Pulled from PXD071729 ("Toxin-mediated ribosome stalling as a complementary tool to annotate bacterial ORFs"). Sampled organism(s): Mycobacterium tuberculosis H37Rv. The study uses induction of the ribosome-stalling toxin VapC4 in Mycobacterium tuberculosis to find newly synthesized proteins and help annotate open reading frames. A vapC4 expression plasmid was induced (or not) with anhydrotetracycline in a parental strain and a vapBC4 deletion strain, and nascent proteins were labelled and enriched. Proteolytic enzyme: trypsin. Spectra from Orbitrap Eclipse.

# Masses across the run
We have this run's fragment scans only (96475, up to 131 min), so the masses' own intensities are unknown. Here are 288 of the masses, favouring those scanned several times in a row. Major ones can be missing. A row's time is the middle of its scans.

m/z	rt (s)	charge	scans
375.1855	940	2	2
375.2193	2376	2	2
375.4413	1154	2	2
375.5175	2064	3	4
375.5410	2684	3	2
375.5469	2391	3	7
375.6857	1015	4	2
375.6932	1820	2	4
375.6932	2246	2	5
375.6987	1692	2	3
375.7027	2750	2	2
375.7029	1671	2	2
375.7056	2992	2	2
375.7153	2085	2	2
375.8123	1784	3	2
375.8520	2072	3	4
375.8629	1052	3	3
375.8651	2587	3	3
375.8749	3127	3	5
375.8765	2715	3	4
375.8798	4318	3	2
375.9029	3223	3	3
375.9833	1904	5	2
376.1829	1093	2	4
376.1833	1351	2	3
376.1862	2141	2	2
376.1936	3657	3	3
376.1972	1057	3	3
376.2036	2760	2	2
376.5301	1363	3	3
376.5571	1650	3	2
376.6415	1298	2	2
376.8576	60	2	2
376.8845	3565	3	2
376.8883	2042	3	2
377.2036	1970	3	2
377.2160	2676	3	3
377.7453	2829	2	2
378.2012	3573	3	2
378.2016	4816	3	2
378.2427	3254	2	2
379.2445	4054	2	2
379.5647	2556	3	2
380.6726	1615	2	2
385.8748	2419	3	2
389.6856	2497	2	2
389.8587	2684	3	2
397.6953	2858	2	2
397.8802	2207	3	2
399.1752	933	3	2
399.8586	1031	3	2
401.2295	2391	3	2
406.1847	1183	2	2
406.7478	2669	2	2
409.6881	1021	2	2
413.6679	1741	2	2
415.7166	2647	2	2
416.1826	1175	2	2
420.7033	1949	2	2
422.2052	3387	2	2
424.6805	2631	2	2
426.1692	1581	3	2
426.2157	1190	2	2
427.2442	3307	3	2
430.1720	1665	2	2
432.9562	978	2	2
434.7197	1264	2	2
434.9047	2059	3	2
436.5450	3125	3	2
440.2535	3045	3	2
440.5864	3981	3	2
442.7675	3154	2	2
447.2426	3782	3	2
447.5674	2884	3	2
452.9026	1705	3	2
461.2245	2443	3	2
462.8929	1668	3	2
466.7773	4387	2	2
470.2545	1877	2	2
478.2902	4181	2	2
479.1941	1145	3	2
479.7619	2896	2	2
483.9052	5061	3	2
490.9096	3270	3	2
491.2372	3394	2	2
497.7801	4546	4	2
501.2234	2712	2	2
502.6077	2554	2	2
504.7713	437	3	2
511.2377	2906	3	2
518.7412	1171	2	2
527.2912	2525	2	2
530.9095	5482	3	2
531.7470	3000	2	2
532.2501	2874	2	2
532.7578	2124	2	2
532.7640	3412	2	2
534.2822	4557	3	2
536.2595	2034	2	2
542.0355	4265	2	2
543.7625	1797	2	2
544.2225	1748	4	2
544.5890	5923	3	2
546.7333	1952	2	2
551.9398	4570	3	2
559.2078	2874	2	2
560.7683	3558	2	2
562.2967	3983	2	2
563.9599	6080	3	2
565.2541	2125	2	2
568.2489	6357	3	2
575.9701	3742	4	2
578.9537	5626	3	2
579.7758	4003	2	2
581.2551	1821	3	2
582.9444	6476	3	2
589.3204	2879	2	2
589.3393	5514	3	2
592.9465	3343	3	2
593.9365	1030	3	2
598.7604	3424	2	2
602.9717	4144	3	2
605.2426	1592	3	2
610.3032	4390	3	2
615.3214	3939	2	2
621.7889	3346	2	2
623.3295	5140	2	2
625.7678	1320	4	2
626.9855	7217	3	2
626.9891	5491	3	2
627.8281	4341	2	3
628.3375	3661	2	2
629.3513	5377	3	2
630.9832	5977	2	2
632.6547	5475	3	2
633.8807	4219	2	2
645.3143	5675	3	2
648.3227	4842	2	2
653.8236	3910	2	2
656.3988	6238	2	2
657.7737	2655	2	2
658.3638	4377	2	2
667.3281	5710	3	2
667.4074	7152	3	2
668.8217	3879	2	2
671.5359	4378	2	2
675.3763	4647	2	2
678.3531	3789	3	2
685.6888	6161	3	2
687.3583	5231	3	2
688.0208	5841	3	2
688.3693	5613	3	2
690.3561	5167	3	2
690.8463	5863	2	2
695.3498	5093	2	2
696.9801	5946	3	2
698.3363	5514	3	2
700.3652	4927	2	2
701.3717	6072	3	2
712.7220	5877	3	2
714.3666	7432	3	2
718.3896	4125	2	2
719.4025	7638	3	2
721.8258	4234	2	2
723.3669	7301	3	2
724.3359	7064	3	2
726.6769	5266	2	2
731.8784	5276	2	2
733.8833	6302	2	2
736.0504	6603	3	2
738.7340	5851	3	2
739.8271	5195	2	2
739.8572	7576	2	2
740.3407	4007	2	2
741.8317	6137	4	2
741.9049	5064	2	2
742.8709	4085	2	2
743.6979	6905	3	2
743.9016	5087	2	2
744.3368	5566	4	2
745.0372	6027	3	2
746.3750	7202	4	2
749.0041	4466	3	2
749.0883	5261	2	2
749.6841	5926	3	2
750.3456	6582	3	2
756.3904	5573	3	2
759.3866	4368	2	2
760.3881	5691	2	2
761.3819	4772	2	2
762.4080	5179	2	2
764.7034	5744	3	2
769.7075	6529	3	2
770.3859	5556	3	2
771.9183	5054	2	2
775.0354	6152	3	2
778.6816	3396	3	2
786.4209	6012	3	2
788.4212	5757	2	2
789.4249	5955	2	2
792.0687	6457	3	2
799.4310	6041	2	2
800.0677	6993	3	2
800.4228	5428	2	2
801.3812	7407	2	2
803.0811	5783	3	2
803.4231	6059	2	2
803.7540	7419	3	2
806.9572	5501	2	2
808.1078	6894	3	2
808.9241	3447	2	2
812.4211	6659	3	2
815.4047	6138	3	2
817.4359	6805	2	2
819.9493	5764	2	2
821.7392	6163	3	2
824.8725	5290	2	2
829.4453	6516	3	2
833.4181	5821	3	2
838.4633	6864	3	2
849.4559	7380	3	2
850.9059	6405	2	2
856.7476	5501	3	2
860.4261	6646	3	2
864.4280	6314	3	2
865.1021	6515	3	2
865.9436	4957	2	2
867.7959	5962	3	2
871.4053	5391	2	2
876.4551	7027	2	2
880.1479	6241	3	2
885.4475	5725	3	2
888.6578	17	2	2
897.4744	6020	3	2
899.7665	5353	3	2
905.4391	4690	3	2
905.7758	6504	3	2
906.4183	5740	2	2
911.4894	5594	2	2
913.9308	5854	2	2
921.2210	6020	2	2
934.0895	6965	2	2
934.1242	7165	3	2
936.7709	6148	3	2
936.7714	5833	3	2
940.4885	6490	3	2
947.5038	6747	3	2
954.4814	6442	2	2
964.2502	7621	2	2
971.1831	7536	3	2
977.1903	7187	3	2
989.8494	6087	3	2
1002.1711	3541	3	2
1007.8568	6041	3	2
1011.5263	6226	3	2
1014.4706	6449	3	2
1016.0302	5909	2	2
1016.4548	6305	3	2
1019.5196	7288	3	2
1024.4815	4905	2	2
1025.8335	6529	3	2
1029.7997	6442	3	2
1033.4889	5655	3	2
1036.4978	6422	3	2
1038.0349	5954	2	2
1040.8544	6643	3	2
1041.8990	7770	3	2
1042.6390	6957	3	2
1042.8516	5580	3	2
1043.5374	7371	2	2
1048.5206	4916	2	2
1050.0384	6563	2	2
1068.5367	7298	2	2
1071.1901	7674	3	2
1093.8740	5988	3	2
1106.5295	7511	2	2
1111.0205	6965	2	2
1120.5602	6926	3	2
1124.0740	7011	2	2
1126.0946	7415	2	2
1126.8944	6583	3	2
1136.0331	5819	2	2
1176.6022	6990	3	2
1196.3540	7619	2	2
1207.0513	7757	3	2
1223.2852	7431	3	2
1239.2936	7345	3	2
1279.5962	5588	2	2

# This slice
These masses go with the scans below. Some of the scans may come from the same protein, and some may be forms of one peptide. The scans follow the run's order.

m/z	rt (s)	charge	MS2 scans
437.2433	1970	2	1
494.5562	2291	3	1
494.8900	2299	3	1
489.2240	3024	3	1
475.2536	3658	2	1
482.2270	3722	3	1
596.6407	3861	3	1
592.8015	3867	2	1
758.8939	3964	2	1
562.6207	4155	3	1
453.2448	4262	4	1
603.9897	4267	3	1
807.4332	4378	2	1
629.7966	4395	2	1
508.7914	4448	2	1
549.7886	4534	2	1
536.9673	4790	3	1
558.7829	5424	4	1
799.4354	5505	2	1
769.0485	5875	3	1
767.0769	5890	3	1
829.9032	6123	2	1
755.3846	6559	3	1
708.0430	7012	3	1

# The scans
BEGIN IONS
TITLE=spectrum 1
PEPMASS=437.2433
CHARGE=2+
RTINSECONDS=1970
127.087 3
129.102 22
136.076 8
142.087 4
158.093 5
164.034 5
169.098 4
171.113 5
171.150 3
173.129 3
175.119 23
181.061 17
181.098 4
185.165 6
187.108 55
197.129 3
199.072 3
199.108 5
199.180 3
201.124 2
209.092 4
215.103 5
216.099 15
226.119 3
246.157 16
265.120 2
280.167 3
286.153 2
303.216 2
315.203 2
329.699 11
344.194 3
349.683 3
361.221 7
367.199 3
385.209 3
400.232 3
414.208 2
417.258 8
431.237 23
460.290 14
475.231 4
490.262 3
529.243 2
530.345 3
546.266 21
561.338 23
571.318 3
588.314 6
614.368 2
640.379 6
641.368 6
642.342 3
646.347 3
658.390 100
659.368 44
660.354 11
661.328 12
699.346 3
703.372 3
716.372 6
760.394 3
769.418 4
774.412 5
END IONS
Annotation:
y1+ +R 175.119
y3+ +SV 361.221
y4+ +V 460.290
y5+ +T 561.338
y6+ +P 658.390
y6++ 329.699
b2+ +SQ 216.099
y1-NH3+ 158.093
y3-NH3+ 344.194
y6-H2O+ 640.379
y6-NH3+ 641.368
y7-NH3+ 769.418
b2-NH3+ 199.072
PTVS internal 385.209
Proposed peptide: SQPTVSVR
Conf.: near certain, 99%
Close rivals: n/a
Protein: Conserved protein (Rv3683, I6X827)

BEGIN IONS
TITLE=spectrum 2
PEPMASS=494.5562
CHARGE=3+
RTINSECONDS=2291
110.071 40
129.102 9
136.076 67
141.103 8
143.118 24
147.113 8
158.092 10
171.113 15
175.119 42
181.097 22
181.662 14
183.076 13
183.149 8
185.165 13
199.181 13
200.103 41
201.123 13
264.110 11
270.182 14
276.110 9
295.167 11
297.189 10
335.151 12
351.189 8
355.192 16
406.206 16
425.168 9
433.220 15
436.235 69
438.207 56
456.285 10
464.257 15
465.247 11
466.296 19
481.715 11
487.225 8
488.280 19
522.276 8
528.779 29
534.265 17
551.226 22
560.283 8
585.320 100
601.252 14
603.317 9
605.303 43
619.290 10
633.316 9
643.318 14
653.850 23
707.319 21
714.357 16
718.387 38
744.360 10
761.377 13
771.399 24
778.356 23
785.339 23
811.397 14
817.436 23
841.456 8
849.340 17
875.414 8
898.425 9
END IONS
Annotation:
y1+ +R 175.119
y2+ +C(+57.02) 335.151
y4+ +HE 601.252
y6+ +TM(+15.99) 849.340
y6++ 425.168
y7++ +I 481.715
b5+ 633.316
y1-NH3+ 158.092
y6-CH4SO+ 785.339
y7-CH4SO+ 898.425
H immonium 110.071
Y immonium 136.076
Proposed peptide: YQEVITM(+15.99)HEC(+57.02)R
Conf.: near certain, 99%
Close rivals: n/a
Protein: VWA domain-containing protein (Rv2425c, P71923)

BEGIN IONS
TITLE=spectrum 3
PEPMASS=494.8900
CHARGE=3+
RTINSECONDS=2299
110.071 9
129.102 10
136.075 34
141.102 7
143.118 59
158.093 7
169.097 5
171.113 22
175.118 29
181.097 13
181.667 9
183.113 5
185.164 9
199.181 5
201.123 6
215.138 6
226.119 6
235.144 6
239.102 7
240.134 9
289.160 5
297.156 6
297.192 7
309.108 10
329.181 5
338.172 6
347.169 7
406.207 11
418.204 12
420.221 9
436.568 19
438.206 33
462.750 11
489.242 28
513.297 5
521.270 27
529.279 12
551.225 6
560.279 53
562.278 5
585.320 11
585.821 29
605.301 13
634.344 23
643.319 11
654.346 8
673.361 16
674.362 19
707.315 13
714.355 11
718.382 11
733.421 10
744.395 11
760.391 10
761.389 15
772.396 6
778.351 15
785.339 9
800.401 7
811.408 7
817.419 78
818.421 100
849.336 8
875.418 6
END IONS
Annotation: none made
Proposed peptide: none found

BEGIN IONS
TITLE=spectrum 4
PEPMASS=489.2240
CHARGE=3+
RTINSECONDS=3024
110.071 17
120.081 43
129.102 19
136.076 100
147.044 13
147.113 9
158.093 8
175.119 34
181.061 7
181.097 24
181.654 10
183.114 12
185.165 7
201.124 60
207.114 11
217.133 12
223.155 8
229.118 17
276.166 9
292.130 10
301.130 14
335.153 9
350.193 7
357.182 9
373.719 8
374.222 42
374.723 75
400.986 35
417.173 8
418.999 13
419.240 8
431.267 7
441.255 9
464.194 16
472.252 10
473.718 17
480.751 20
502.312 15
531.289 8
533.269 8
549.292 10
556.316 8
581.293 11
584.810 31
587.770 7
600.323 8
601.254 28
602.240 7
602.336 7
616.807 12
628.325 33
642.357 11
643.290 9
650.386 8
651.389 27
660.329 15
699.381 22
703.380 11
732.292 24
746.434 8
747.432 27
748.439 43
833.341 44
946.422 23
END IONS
Relative to scan 2, this peptide measures about 16.00 Da lighter. Recurring here: scan 2's y1+, y2+ and y4+. Shifted by that mass, divided by the ion's charge: that scan's y6+ to 833.341, y6++ to 417.173, y7++ to 473.718.
Annotation:
y1+ +R 175.119
y2+ +C(+57.02) 335.153
y3+ +E 464.194
y4+ +H 601.254
y4++ 301.130
y5+ +M 732.292
y6+ +T 833.341
y6++ 417.173
y7+ +I 946.422
y7++ 473.718
y9++ +EV 587.770
b2+ +YQ 292.130
y1-NH3+ 158.093
y10-NH3++ 643.290
H immonium 110.071
Y immonium 136.076
Proposed peptide: YQEVITMHEC(+57.02)R
Conf.: near certain, 99%
Close rivals: n/a
Protein: VWA domain-containing protein (Rv2425c, P71923)

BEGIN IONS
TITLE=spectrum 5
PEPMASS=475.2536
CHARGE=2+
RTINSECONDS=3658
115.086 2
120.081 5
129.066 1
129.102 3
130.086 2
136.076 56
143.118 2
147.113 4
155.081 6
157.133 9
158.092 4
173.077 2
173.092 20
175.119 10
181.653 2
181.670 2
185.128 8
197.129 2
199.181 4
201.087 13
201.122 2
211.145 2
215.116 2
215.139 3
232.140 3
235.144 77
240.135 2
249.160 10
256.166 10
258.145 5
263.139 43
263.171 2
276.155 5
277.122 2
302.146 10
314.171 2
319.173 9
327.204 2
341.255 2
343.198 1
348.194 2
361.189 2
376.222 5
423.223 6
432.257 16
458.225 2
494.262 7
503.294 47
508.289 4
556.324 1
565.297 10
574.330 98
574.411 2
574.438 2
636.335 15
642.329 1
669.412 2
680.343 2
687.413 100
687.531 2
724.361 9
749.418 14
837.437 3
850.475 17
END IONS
Annotation:
y1+ +K 147.113
y2+ +E 276.155
y3+ +F 423.223
y4+ +A 494.262
y5+ +A 565.297
y6+ +A 636.335
y7+ +L 749.418
b2+ +AE 201.087
b3+ +L 314.171
y1-H2O+ 129.102
y1-NH3+ 130.086
y2-H2O+ 258.145
a2+ 173.092
F immonium 120.081
Proposed peptide: AELAAAFEK
Conf.: very likely, 90%
Close rivals: n/a
Protein: SnoaL-like domain-containing protein (Rv0138, P96815)
Probably mixed in: VYIAAISGR (2+), giving y1+ 175.119, y2+ 232.140, b2+ 263.139, y3+ 319.173, b3+ 376.222, y4+ 432.257, y5+ 503.294, y6+ 574.330, y7+ 687.413, y8+ 850.475

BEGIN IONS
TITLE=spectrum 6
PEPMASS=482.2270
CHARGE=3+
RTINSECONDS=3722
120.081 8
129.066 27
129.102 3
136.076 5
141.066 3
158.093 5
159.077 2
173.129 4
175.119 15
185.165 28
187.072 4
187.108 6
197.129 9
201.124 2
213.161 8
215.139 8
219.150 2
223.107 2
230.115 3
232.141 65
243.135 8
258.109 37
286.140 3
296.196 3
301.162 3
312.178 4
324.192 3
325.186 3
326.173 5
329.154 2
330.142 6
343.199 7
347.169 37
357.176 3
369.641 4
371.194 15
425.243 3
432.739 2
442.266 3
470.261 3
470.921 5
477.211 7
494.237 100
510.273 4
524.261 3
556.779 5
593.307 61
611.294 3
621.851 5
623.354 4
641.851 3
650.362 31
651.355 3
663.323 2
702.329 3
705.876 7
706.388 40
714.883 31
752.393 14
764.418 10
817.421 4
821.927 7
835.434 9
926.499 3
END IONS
Annotation:
y1+ +R 175.119
y2+ +H 312.178
y4+ +PD 524.261
y5+ +S 611.294
y1-NH3+ 158.093
Y immonium 136.076
Proposed peptide: NPMNYLTSPDHR
Conf.: long shot, 30%
Close rivals: n/a
Protein: Conserved protein (Rv3683, I6X827), if the peptide is right

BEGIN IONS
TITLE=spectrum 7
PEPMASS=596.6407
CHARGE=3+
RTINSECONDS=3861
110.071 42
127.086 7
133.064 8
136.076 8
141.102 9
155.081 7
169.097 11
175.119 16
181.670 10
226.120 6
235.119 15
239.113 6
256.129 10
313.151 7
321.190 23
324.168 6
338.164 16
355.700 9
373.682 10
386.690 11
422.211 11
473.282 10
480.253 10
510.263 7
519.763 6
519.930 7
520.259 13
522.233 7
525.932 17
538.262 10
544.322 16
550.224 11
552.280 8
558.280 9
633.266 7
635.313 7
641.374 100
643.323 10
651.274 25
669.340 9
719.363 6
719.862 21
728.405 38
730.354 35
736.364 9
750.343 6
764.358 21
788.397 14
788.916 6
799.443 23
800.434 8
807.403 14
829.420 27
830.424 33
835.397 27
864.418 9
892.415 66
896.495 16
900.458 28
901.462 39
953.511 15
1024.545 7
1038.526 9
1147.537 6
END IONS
Annotation:
y1+ +R 175.119
y4+ +ANL 473.282
y5+ +A 544.322
y6+ +P 641.374
y6++ 321.190
y7+ +S 728.405
y8+ +A 799.443
y9+ +P 896.495
y10+ +G 953.511
y11+ +A 1024.545
b4+ 550.224
b5+ +T 651.274
b6+ +I 764.358
b7+ +A 835.397
b8+ +G 892.415
b11+ +PAS 1147.537
b16++ 807.403
y7-H2O++ 355.700
b5-H2O+ 633.266
a4+ 522.233
a6+ 736.364
a8+ 864.418
GP-CO internal 127.086
PA-CO internal 141.102
GP internal 155.081
PA internal 169.097
AGP internal 226.120
PAS internal 256.129
GPAS internal 313.151
Y immonium 136.076
Proposed peptide: DRYDTIAGPASPAANLR
Conf.: near certain, 99%
Close rivals: n/a
Protein: Conserved protein (Rv3683, I6X827)
Probably mixed in: DPHTGELHAVSYSFAR (3+), giving y4+ 480.253, y5+ 643.323, y6+ 730.354, b7+ 750.343, y7+ 829.420, y8+ 900.458

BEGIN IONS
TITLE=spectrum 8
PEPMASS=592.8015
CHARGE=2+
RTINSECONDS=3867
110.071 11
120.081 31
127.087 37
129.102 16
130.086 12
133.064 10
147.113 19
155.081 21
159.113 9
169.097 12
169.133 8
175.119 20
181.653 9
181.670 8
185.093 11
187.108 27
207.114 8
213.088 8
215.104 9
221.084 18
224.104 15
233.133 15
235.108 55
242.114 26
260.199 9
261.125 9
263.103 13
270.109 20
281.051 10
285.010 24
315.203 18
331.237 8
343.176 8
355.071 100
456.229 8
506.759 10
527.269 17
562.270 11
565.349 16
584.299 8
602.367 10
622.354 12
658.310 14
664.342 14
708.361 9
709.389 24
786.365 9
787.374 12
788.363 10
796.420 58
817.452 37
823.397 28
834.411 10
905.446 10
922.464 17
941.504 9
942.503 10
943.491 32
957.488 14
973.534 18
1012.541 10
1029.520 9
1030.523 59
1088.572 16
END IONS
Annotation:
y1+ +K 147.113
y2+ +L 260.199
y3+ +A 331.237
y5+ +YQ 622.354
y6+ +S 709.389
y7+ +S 796.420
y8+ +F 943.491
y9+ +S 1030.523
b2+ +GP 155.081
b3+ +S 242.114
y1-H2O+ 129.102
y1-NH3+ 130.086
y9-H2O++ 506.759
b3-H2O+ 224.104
a2+ 127.087
F immonium 120.081
Proposed peptide: GPSFSSYQALK
Conf.: near certain, 99%
Close rivals: n/a
Protein: VWA domain-containing protein (Rv2425c, P71923)
Probably mixed in: M(+15.99)LEVEQAGIQMAGHSR (3+), giving y1+ 175.119, b2+ 261.125, y4+ 456.229, y5+ 527.269, y6+ 658.310, y7+ 786.365

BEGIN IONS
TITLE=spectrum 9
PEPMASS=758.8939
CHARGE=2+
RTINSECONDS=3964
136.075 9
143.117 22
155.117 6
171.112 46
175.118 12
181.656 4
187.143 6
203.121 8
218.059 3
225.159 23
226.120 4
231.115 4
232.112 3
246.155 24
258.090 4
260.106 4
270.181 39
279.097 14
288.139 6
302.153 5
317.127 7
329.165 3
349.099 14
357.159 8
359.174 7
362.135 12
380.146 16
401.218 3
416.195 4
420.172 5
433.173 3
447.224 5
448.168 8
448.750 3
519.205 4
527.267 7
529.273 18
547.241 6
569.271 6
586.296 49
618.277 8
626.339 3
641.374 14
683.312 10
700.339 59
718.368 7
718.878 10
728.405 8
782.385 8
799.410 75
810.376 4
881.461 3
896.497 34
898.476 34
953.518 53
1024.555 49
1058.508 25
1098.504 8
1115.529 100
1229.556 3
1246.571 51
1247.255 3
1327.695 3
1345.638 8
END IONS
Compared with scan 7, the neutral mass is about 271.13 Da lighter. Shared peaks include scan 7's y1+, y6+, y7+, y9+, y10+ and y11+. Moved by the same mass: that scan's b4+ to 279.097 (b2+ here), b5+ to 380.146 (b3+ here).
Annotation:
y1+ +R 175.118
y6+ 641.374
y7+ +S 728.405
y9+ +PA 896.497
y9++ 448.750
y10+ +G 953.518
y11+ +A 1024.555
b2+ +YD 279.097
b3+ +T 380.146
b12+ 1115.529
b3-H2O+ 362.135
b7-H2O+ 700.339
AGP internal 226.120
Y immonium 136.075
Proposed peptide: YDTIAGPASPAANLR
Conf.: near certain, 99%
Close rivals: n/a
Protein: Conserved protein (Rv3683, I6X827)
Probably mixed in: VAVMGC(+57.02)VVNGPGEAR (2+), giving b2+ 171.112, y2+ 246.155, b3+ 270.181, y5+ 529.273, y6+ 586.296, b6+ 618.277, y8+ 799.410, y9+ 898.476, y10+ 1058.508, y12+ 1246.571, y13+ 1345.638

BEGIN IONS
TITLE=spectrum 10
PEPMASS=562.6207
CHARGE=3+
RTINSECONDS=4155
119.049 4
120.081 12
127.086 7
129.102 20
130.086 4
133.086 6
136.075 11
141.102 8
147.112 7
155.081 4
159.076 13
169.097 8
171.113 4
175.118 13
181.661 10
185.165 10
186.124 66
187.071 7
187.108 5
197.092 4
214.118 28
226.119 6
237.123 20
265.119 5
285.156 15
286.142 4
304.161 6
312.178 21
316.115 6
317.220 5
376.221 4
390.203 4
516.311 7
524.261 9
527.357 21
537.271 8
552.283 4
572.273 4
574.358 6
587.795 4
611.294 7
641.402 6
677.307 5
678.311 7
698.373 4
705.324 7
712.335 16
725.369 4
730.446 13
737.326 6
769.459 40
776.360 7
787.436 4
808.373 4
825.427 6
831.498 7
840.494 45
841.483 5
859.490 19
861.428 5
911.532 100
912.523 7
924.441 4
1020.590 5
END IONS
Annotation:
y1+ +R 175.118
y2+ +H 312.178
y4+ +PD 524.261
y5+ +S 611.294
y6+ +T 712.335
y7+ +L 825.427
b6+ 698.373
b7+ +Y 861.428
Y immonium 136.075
Proposed peptide: LKNPMNYLTSPDHR
Conf.: very likely, 90%
Close rivals: n/a
Protein: Conserved protein (Rv3683, I6X827)
Probably mixed in: LVAEKDSITGVVVASAK (3+), giving y1+ 147.112, y4+ 376.221, y6+ 574.358, y8+ 730.446, y9+ 831.498

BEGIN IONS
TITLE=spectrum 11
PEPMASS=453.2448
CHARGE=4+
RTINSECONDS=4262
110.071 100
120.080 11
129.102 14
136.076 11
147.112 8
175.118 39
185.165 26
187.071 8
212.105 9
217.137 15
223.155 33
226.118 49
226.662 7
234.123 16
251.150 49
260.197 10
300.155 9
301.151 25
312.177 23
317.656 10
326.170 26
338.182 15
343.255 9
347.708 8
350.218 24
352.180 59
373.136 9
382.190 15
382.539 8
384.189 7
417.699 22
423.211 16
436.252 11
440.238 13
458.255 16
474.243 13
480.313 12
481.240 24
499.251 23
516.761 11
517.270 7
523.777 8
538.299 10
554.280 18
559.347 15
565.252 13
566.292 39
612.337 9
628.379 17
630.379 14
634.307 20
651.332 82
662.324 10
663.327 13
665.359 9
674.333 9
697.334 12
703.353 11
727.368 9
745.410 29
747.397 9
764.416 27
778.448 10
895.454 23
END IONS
Annotation:
y1+ +R 175.118
y2+ +H 312.177
y3+ +Q 440.238
y4+ +N 554.280
y5+ +P 651.332
y5++ 326.170
y6+ +L 764.416
y7+ +M 895.454
y8++ +H 516.761
y9+++ +L 382.539
y11++ +SD 674.333
b3+ +VLH 350.218
b6+ +ISD 665.359
b7+ +L 778.448
b8++ +H 458.255
b9++ +M 523.777
y3-NH3+ 423.211
y5-NH3+ 634.307
y5-NH3++ 317.656
y6-NH3+ 747.397
a2+ 185.165
PN internal 212.105
LH-CO internal 223.155
LH internal 251.150
HIS internal 338.182
LHM internal 382.190
H immonium 110.071
Proposed peptide: VLHISDLHMLPNQHR
Conf.: near certain, 99%
Close rivals: n/a
Protein: Conserved protein (Rv3683, I6X827)
Probably mixed in: KGDPTLDAGELLK (3+), giving y1+ 147.112, y2+ 260.197, b3+ 301.151, b5+ 499.251, y5+ 559.347, b6+ 612.337, y6+ 630.379, y7+ 745.410

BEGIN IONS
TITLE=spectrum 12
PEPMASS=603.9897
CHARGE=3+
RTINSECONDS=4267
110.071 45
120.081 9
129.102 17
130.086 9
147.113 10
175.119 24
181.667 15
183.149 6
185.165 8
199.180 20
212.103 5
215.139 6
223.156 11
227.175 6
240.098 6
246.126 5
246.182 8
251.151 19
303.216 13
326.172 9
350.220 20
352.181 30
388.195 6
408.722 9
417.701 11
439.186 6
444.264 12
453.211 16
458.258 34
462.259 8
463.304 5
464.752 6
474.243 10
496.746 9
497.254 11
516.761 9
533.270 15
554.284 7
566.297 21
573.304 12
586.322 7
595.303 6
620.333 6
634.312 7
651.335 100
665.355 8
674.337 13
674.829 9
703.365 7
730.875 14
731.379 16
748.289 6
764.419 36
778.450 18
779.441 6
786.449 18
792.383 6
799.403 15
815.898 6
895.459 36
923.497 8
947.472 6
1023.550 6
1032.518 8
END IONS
The same neutral mass as scan 11, at another charge and at about the same time. The peaks in common include that scan's y1+, y4+, y5+, y5++, y6+, y7+, y8++ and y11++.
Annotation:
y1+ +R 175.119
y4+ +NQH 554.284
y5+ +P 651.335
y5++ 326.172
y6+ +L 764.419
y7+ +M 895.459
y8+ +H 1032.518
y8++ 516.761
y9++ +L 573.304
y11++ +SD 674.337
y12++ +I 730.875
y13++ +H 799.403
y13+++ 533.270
b3+ +VLH 350.220
b4+ +I 463.304
b7+ +SDL 778.450
b8++ +H 458.258
y5-NH3+ 634.312
a2+ 185.165
PN internal 212.103
LH-CO internal 223.156
LH internal 251.151
HISD internal 453.211
H immonium 110.071
y12++ M+1 731.379
Proposed peptide: VLHISDLHMLPNQHR
Conf.: near certain, 99%
Close rivals: n/a
Protein: Conserved protein (Rv3683, I6X827)

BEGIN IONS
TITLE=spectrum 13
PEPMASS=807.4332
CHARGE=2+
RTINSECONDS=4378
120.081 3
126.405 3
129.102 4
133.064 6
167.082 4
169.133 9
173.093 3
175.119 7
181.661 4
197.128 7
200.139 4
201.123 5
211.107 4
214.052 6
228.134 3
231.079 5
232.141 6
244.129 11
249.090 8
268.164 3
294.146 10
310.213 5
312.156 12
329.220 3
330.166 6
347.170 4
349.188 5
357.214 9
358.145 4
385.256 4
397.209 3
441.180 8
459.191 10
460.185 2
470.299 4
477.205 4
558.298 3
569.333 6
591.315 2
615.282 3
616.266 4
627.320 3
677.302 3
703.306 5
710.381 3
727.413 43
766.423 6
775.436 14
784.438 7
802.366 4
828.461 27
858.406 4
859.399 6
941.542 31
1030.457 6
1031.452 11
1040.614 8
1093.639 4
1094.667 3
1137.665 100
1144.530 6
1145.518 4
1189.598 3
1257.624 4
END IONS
Annotation:
y1+ +R 175.119
y3+ +PL 385.256
y7+ 727.413
y8+ +T 828.461
y9+ +L 941.542
y10+ +V 1040.614
y11+ +P 1137.665
y11++ 569.333
b3+ +EVT 330.166
b4+ +M(+15.99) 477.205
y7-NH3+ 710.381
b2-H2O+ 211.107
b3-H2O+ 312.156
b4-H2O+ 459.191
a2+ 201.123
parent-CH4SO++ 775.436
PV-CO internal 169.133
PV internal 197.128
TM(+15.99)-H2O internal 231.079
TM(+15.99) internal 249.090
PVL internal 310.213
Proposed peptide: EVTM(+15.99)PVLTPGSTPLR
Conf.: near certain, 99%
Close rivals: n/a
Protein: Conserved protein (Rv3683, I6X827)
Probably mixed in: TAAILIGDGVSPGNDGR (2+), giving b2+ 173.093, y2+ 232.141, b3+ 244.129, y3+ 347.170, b4+ 357.214, b5+ 470.299, y6+ 615.282, y9+ 858.406, y11+ 1030.457

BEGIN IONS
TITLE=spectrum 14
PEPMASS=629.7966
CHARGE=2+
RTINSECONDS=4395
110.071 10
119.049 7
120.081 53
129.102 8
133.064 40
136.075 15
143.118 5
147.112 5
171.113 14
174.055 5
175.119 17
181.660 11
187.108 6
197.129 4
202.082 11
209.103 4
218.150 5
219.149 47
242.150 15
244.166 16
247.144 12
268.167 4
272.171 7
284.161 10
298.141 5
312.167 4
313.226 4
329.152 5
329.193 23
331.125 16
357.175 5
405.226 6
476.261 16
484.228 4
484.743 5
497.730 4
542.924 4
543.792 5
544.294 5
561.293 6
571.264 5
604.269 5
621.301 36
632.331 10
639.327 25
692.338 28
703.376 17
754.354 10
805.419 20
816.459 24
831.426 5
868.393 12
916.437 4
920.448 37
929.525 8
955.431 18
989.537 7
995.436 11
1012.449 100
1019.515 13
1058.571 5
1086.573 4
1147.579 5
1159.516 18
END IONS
Annotation:
y1+ +R 175.119
y2+ +P 272.171
y3+ +G 329.193
y4+ +F 476.261
y5+ +Y 639.327
y6+ +D 754.354
y7+ +N 868.393
y8+ +S 955.431
y9+ +G 1012.449
y10+ +F 1159.516
b2+ +VF 247.144
y3-NH3+ 312.167
a2+ 219.149
SN internal 202.082
F immonium 120.081
Y immonium 136.075
Proposed peptide: VFGSNDYFGPR
Conf.: near certain, 99%
Close rivals: n/a
Protein: Conserved protein (Rv3683, I6X827)

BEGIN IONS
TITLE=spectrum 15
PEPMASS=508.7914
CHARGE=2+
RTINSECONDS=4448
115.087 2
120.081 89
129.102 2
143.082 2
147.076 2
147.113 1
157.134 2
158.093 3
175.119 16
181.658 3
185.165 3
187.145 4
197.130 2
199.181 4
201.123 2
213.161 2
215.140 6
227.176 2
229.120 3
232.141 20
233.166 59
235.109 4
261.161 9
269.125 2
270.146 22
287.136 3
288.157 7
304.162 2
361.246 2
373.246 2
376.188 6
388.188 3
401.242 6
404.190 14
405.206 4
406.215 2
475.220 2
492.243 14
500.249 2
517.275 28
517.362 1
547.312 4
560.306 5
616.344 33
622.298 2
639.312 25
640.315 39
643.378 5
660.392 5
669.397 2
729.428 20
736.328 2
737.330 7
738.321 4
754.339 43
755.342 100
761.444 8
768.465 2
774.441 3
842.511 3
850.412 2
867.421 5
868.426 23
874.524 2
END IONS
Annotation:
y1+ +R 175.119
y2+ +G 232.141
y4+ +GD 404.190
y5+ +L 517.275
y6+ +V 616.344
y7+ +L 729.428
y8+ +L 842.511
b3+ +SSL 288.157
b4+ +L 401.242
y1-NH3+ 158.093
y5-NH3+ 500.249
b3-H2O+ 270.146
a2+ 147.076
a4+ 373.246
Proposed peptide: SSLLVLGDGR
Conf.: near certain, 99%
Close rivals: n/a
Protein: VWA domain-containing protein (Rv2425c, P71923)
Probably mixed in: FLDFSTER (2+), giving b2+ 261.161, y2+ 304.162, b3+ 376.188, y4+ 492.243, y5+ 639.312, y6+ 754.339, y7+ 867.421

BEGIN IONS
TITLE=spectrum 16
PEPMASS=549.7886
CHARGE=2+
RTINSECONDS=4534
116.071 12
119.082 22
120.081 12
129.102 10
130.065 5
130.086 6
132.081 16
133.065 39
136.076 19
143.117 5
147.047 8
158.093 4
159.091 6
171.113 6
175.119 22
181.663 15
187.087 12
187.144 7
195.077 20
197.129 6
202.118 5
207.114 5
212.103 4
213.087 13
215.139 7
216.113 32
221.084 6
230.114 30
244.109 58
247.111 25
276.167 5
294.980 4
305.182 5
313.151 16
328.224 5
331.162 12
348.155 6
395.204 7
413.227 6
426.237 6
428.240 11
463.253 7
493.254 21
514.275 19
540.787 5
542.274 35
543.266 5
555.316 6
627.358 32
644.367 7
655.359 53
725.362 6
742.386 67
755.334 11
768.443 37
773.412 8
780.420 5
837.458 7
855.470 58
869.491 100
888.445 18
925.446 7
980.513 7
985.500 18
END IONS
Annotation:
y1+ +R 175.119
y2+ +T 276.167
y3+ +H 413.227
y4+ +T 514.275
y5+ +L 627.358
y6+ +D 742.386
y7+ +L 855.470
y7++ 428.240
b2+ +GW 244.109
y1-NH3+ 158.093
y6-NH3+ 725.362
y7-H2O+ 837.458
a2+ 216.113
parent-H2O++ 540.787
W immonium 159.091
Proposed peptide: GWLDLTHTR
Conf.: near certain, 99%
Close rivals: n/a
Protein: Conserved protein (Rv3683, I6X827)

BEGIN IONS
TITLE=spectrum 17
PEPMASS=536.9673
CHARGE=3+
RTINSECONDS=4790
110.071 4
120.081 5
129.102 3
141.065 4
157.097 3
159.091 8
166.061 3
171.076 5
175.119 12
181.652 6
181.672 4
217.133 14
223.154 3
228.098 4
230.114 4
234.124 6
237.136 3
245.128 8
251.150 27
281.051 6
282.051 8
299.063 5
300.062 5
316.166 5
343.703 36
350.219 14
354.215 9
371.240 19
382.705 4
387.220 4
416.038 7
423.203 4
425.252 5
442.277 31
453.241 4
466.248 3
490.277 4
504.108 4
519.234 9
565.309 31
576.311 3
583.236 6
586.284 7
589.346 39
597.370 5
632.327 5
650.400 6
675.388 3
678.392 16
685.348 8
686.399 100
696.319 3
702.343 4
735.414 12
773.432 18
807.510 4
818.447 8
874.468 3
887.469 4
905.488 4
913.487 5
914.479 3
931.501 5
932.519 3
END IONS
Annotation:
y1+ +R 175.119
y3+ +PV 371.240
y4+ +A 442.277
y5+ +F 589.346
y6+ +P 686.399
y6++ 343.703
y7+ +S 773.432
y7++ 387.220
y9+ +GT 931.501
b2+ +LH 251.150
b3+ +V 350.219
b6+ +SAG 565.309
b7+ +I 678.392
b8+ +G 735.414
y3-NH3+ 354.215
y4-NH3+ 425.252
y9-H2O+ 913.487
y9-NH3+ 914.479
b5-H2O+ 490.277
b9-H2O+ 818.447
b10-H2O+ 905.488
b10-H2O++ 453.241
a2+ 223.154
a7+ 650.400
PF-CO internal 217.133
HV internal 237.136
PF internal 245.128
PFA internal 316.166
H immonium 110.071
F immonium 120.081
Proposed peptide: LHVSAGIGTSPFAPVR
Conf.: near certain, 99%
Close rivals: n/a
Protein: Conserved protein (Rv3683, I6X827)

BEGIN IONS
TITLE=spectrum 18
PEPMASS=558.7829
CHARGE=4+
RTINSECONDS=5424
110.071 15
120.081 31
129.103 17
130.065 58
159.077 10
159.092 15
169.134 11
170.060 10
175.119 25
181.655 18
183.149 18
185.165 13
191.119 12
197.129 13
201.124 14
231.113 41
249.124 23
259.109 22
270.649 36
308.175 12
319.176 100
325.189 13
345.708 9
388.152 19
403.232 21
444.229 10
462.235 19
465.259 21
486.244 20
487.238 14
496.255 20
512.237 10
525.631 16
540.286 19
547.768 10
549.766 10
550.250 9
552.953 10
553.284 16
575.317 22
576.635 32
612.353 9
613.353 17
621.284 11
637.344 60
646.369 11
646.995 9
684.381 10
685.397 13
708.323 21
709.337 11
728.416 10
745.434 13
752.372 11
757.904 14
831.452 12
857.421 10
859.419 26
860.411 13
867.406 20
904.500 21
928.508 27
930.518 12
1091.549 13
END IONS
Annotation:
y1+ +R 175.119
y3+ +ID 403.232
y4+ +H 540.286
y4++ 270.649
y5+ +P 637.344
y5++ 319.176
y6+ +D 752.372
y7+ +D 867.406
y10++ +AGV 547.768
y14+++ 496.255
y16+++ +GL 552.953
y17+++ +A 576.635
b2-H2O+ 259.109
b3-H2O+ 388.152
a2+ 249.124
GLH internal 308.175
H immonium 110.071
F immonium 120.081
y16+++ M+1 553.284
Proposed peptide: EFEVAGLHIAAAGVDDPHIDR
Conf.: near certain, 99%
Close rivals: n/a
Protein: Conserved protein (Rv3683, I6X827)

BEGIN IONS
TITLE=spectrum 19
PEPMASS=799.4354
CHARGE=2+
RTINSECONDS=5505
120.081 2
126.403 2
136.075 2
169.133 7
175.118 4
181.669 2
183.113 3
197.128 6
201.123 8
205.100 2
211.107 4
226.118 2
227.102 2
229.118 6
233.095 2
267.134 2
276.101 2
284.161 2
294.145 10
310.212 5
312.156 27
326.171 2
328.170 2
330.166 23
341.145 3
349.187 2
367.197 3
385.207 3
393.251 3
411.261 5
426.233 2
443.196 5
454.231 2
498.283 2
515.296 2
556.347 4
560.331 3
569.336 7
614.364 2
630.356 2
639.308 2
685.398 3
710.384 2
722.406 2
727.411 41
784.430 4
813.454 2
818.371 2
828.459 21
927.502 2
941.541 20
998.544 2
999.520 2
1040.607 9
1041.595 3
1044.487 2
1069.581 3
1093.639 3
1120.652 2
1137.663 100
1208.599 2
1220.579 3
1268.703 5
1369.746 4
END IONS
Compared with scan 13, the neutral mass is about 16.00 Da lighter. Shared peaks include that scan's b3+, y1+, y7+, y8+, y9+, y10+, y11+ and y11++.
Annotation:
y1+ +R 175.118
y6+ 630.356
y7+ +P 727.411
y8+ +T 828.459
y9+ +L 941.541
y10+ +V 1040.607
y11+ +P 1137.663
y11++ 569.336
y12+ +M 1268.703
y13+ +T 1369.746
b2+ +EV 229.118
b3+ +T 330.166
y7-NH3+ 710.384
y11-H2O++ 560.331
b2-H2O+ 211.107
b3-H2O+ 312.156
b4-H2O+ 443.196
a2+ 201.123
PV-CO internal 169.133
PV internal 197.128
TM-CO internal 205.100
TM internal 233.095
PVL internal 310.212
MPV internal 328.170
PVLT internal 411.261
Proposed peptide: EVTMPVLTPGSTPLR
Conf.: near certain, 99%
Close rivals: n/a
Protein: Conserved protein (Rv3683, I6X827)

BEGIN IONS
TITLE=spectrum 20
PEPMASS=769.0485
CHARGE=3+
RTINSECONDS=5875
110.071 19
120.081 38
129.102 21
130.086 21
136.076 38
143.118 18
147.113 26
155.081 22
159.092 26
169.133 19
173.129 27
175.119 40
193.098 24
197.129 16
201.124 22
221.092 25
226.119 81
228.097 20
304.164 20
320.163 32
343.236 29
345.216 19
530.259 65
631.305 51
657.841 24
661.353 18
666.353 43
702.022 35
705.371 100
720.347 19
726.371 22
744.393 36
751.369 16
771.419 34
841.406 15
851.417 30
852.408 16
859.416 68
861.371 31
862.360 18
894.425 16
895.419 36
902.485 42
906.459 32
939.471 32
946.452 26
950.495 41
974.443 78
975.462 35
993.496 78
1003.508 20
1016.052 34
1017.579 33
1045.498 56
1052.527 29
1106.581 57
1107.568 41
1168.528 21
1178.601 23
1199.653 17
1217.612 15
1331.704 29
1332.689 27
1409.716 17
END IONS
Annotation:
y1+ +R 175.119
y7+ 906.459
y8+ +S 993.496
y9+ +L 1106.581
y11+ +PQ 1331.704
y11++ 666.353
b7+ 861.371
b8+ +I 974.443
y10-NH3+ 1217.612
y11-NH3++ 657.841
a8+ 946.452
H immonium 110.071
F immonium 120.081
Y immonium 136.076
Proposed peptide: EHVQM(+15.99)YGIPQLSENVEFLR
Conf.: very likely, 90%
Close rivals: n/a
Protein: VWA domain-containing protein (Rv2425c, P71923)

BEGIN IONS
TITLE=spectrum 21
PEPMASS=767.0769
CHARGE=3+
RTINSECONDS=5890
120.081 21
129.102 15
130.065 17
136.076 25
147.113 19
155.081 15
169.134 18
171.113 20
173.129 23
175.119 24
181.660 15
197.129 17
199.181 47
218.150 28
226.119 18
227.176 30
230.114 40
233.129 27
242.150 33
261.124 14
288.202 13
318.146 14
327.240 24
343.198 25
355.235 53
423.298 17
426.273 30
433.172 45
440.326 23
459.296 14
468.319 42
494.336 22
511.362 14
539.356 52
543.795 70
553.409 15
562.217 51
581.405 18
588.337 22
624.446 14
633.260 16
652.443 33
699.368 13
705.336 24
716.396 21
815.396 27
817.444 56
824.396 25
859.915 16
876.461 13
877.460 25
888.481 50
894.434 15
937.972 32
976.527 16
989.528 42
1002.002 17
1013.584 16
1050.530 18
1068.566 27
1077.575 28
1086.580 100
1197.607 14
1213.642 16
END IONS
Annotation:
y1+ +K 147.113
y2+ +A 218.150
y4+ +QI 459.296
y5+ +E 588.337
y6+ +Q 716.396
y7+ +T 817.444
y8+ +A 888.481
y9+ +T 989.528
y10+ +P 1086.580
y10++ 543.795
y15++ 824.396
y16++ +A 859.915
b2+ +LL 227.176
b4+ +AG 355.235
b5+ +L 468.319
b6+ +L 581.405
b7+ +A 652.443
b12+ 1213.642
y1-H2O+ 129.102
y6-NH3+ 699.368
y10-H2O+ 1068.566
y11-H2O+ 1197.607
y15-H2O++ 815.396
a2+ 199.181
a4+ 327.240
a5+ 440.326
a6+ 553.409
a7+ 624.446
GL internal 171.113
TQ internal 230.114
PY-CO internal 233.129
QI internal 242.150
PY internal 261.124
PYG internal 318.146
PYGD internal 433.172
PYGDE internal 562.217
Y immonium 136.076
Proposed peptide: LLAGLLAPYGDEPTATQEQIAK
Conf.: near certain, 99%
Close rivals: n/a
Protein: VWA domain-containing protein (Rv2425c, P71923)

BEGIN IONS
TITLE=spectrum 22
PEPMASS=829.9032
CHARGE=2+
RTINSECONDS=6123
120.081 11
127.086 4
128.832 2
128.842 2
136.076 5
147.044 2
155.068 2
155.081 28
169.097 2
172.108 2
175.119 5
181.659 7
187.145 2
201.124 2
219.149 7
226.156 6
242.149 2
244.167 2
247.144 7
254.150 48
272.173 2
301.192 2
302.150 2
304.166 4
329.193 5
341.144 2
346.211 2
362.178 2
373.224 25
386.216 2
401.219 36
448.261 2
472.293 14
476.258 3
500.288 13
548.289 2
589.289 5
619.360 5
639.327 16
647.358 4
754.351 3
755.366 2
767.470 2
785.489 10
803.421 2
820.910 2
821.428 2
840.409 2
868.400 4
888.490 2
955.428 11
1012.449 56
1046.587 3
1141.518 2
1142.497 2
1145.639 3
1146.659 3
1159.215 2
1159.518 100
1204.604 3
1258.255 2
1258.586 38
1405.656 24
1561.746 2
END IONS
Compared with scan 14, this peptide measures about 400.21 Da heavier. Recurring here: that scan's y3+, y4+, y5+, y6+, y7+, y8+, y9+ and y10+. Moved by the same mass: that scan's b2+ to 647.358 (b6+ here).
Annotation:
y1+ +R 175.119
y2+ +P 272.173
y3+ +G 329.193
y4+ +F 476.258
y5+ +Y 639.327
y6+ +D 754.351
y7+ +N 868.400
y8+ +S 955.428
y9+ +G 1012.449
y10+ +F 1159.518
y11+ +V 1258.586
y12+ +F 1405.656
y14+ +GV 1561.746
b2+ +PG 155.081
b3+ +V 254.150
b4+ +F 401.219
b5+ +V 500.288
b6+ +F 647.358
y10-H2O+ 1141.518
y10-NH3+ 1142.497
a2+ 127.086
a3+ 226.156
a4+ 373.224
a5+ 472.293
a6+ 619.360
VF-CO internal 219.149
VF internal 247.144
FGP internal 302.150
GVF internal 304.166
VFV internal 346.211
F immonium 120.081
Y immonium 136.076
Proposed peptide: PGVFVFGSNDYFGPR
Conf.: near certain, 99%
Close rivals: n/a
Protein: Conserved protein (Rv3683, I6X827)

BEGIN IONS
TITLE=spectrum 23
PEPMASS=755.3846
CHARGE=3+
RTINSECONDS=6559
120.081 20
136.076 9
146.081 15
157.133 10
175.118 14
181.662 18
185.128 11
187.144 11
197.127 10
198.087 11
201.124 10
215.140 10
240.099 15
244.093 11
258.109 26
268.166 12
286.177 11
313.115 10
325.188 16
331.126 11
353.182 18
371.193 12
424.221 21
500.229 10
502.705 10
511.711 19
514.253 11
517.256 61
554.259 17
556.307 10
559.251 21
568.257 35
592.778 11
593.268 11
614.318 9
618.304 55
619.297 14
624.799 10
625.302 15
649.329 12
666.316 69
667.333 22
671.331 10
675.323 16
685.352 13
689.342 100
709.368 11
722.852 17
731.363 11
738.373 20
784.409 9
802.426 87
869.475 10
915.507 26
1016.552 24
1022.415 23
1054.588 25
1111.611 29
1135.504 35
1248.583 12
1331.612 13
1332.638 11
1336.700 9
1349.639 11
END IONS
Annotation:
y1+ +R 175.118
y5+ 517.256
y6+ +T 618.304
y7+ +A 689.342
y8+ +I 802.426
y9+ +L 915.507
y10+ +T 1016.552
b8+ 1022.415
b8++ 511.711
b9+ +L 1135.504
b9++ 568.257
b10+ +L 1248.583
b10++ 624.799
b11+ +T 1349.639
b11++ 675.323
y5-NH3+ 500.229
y7-H2O+ 671.331
y8-H2O+ 784.409
b8-H2O++ 502.705
b9-H2O++ 559.251
b11-H2O+ 1331.612
b11-H2O++ 666.316
b12-H2O++ 722.852
IA-CO internal 157.133
IA internal 185.128
TL-CO internal 187.144
TL-H2O internal 197.127
TL internal 215.140
ATL-H2O internal 268.166
ATL internal 286.177
F immonium 120.081
Proposed peptide: FC(+57.02)C(+57.02)RPEATLLTLIATPMGGR
Conf.: very likely, 90%
Close rivals: n/a
Protein: Conserved protein (Rv3683, I6X827)

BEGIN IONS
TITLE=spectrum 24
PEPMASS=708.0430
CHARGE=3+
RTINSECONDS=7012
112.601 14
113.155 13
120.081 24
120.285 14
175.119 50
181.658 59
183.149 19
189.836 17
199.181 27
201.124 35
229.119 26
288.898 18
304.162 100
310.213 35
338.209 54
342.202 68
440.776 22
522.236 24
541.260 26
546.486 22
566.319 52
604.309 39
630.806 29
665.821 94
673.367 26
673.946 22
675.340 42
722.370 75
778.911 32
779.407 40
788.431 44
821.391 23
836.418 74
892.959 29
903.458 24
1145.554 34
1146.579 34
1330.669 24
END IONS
Annotation:
y1+ +R 175.119
y2+ +E 304.162
y5+ +GKD 604.309
y6+ +A 675.340
y7+ +L 788.431
y8+ +D 903.458
y10+ +NQ 1145.554
y12++ +AN 665.821
y13++ +L 722.370
y14++ +L 778.911
y15++ +D 836.418
y16++ +L 892.959
b3+ +(-17.03)-QLL 338.209
b5+ +LD 566.319
a3+ 310.213
LD-CO internal 201.124
LD internal 229.119
LLD internal 342.202
y14++ M+1 779.407
Proposed peptide: (-17.03)-QLLLDLLANNQDLAGKDER
Conf.: near certain, 99%
Close rivals: n/a
Protein: VWA domain-containing protein (Rv2425c, P71923)

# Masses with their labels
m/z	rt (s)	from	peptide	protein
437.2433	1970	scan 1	SQPTVSVR	Conserved protein (I6X827)
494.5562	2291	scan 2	YQEVITM(+15.99)HEC(+57.02)R	VWA domain-containing protein (P71923)
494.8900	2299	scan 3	unassigned	-
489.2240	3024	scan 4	YQEVITMHEC(+57.02)R	VWA domain-containing protein (P71923)
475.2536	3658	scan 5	AELAAAFEK	SnoaL-like domain-containing protein (P96815)
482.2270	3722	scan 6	NPMNYLTSPDHR (only a guess)	Conserved protein (I6X827), if the peptide is right
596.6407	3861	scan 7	DRYDTIAGPASPAANLR	Conserved protein (I6X827)
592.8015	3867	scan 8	GPSFSSYQALK	VWA domain-containing protein (P71923)
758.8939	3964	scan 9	YDTIAGPASPAANLR	Conserved protein (I6X827)
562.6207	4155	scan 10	LKNPMNYLTSPDHR	Conserved protein (I6X827)
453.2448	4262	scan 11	VLHISDLHMLPNQHR	Conserved protein (I6X827)
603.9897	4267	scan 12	VLHISDLHMLPNQHR	Conserved protein (I6X827)
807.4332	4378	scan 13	EVTM(+15.99)PVLTPGSTPLR	Conserved protein (I6X827)
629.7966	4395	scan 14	VFGSNDYFGPR	Conserved protein (I6X827)
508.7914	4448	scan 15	SSLLVLGDGR	VWA domain-containing protein (P71923)
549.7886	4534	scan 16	GWLDLTHTR	Conserved protein (I6X827)
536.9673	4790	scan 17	LHVSAGIGTSPFAPVR	Conserved protein (I6X827)
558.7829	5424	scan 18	EFEVAGLHIAAAGVDDPHIDR	Conserved protein (I6X827)
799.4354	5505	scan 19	EVTMPVLTPGSTPLR	Conserved protein (I6X827)
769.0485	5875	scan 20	EHVQM(+15.99)YGIPQLSENVEFLR	VWA domain-containing protein (P71923)
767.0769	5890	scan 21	LLAGLLAPYGDEPTATQEQIAK	VWA domain-containing protein (P71923)
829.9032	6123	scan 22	PGVFVFGSNDYFGPR	Conserved protein (I6X827)
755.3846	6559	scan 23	FC(+57.02)C(+57.02)RPEATLLTLIATPMGGR	Conserved protein (I6X827)
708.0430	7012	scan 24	(-17.03)-QLLLDLLANNQDLAGKDER	VWA domain-containing protein (P71923)

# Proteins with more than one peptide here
- Scans 1, 7, 9, 10, 11, 12, 13, 14, 16, 17, 18, 19, 22 and 23: 12 peptides of Conserved protein (Rv3683, I6X827). These scans cover residues 38-67, 110-138, 157-165, 167-204, 268-303 and 312-319 of its 319 residues. Scan 6 may belong here too.
- Scans 2, 4, 8, 15, 20, 21 and 24: 6 peptides of VWA domain-containing protein (Rv2425c, P71923). These scans cover residues 116-134, 154-164, 175-196, 225-243, 404-413 and 455-465 of its 480 residues.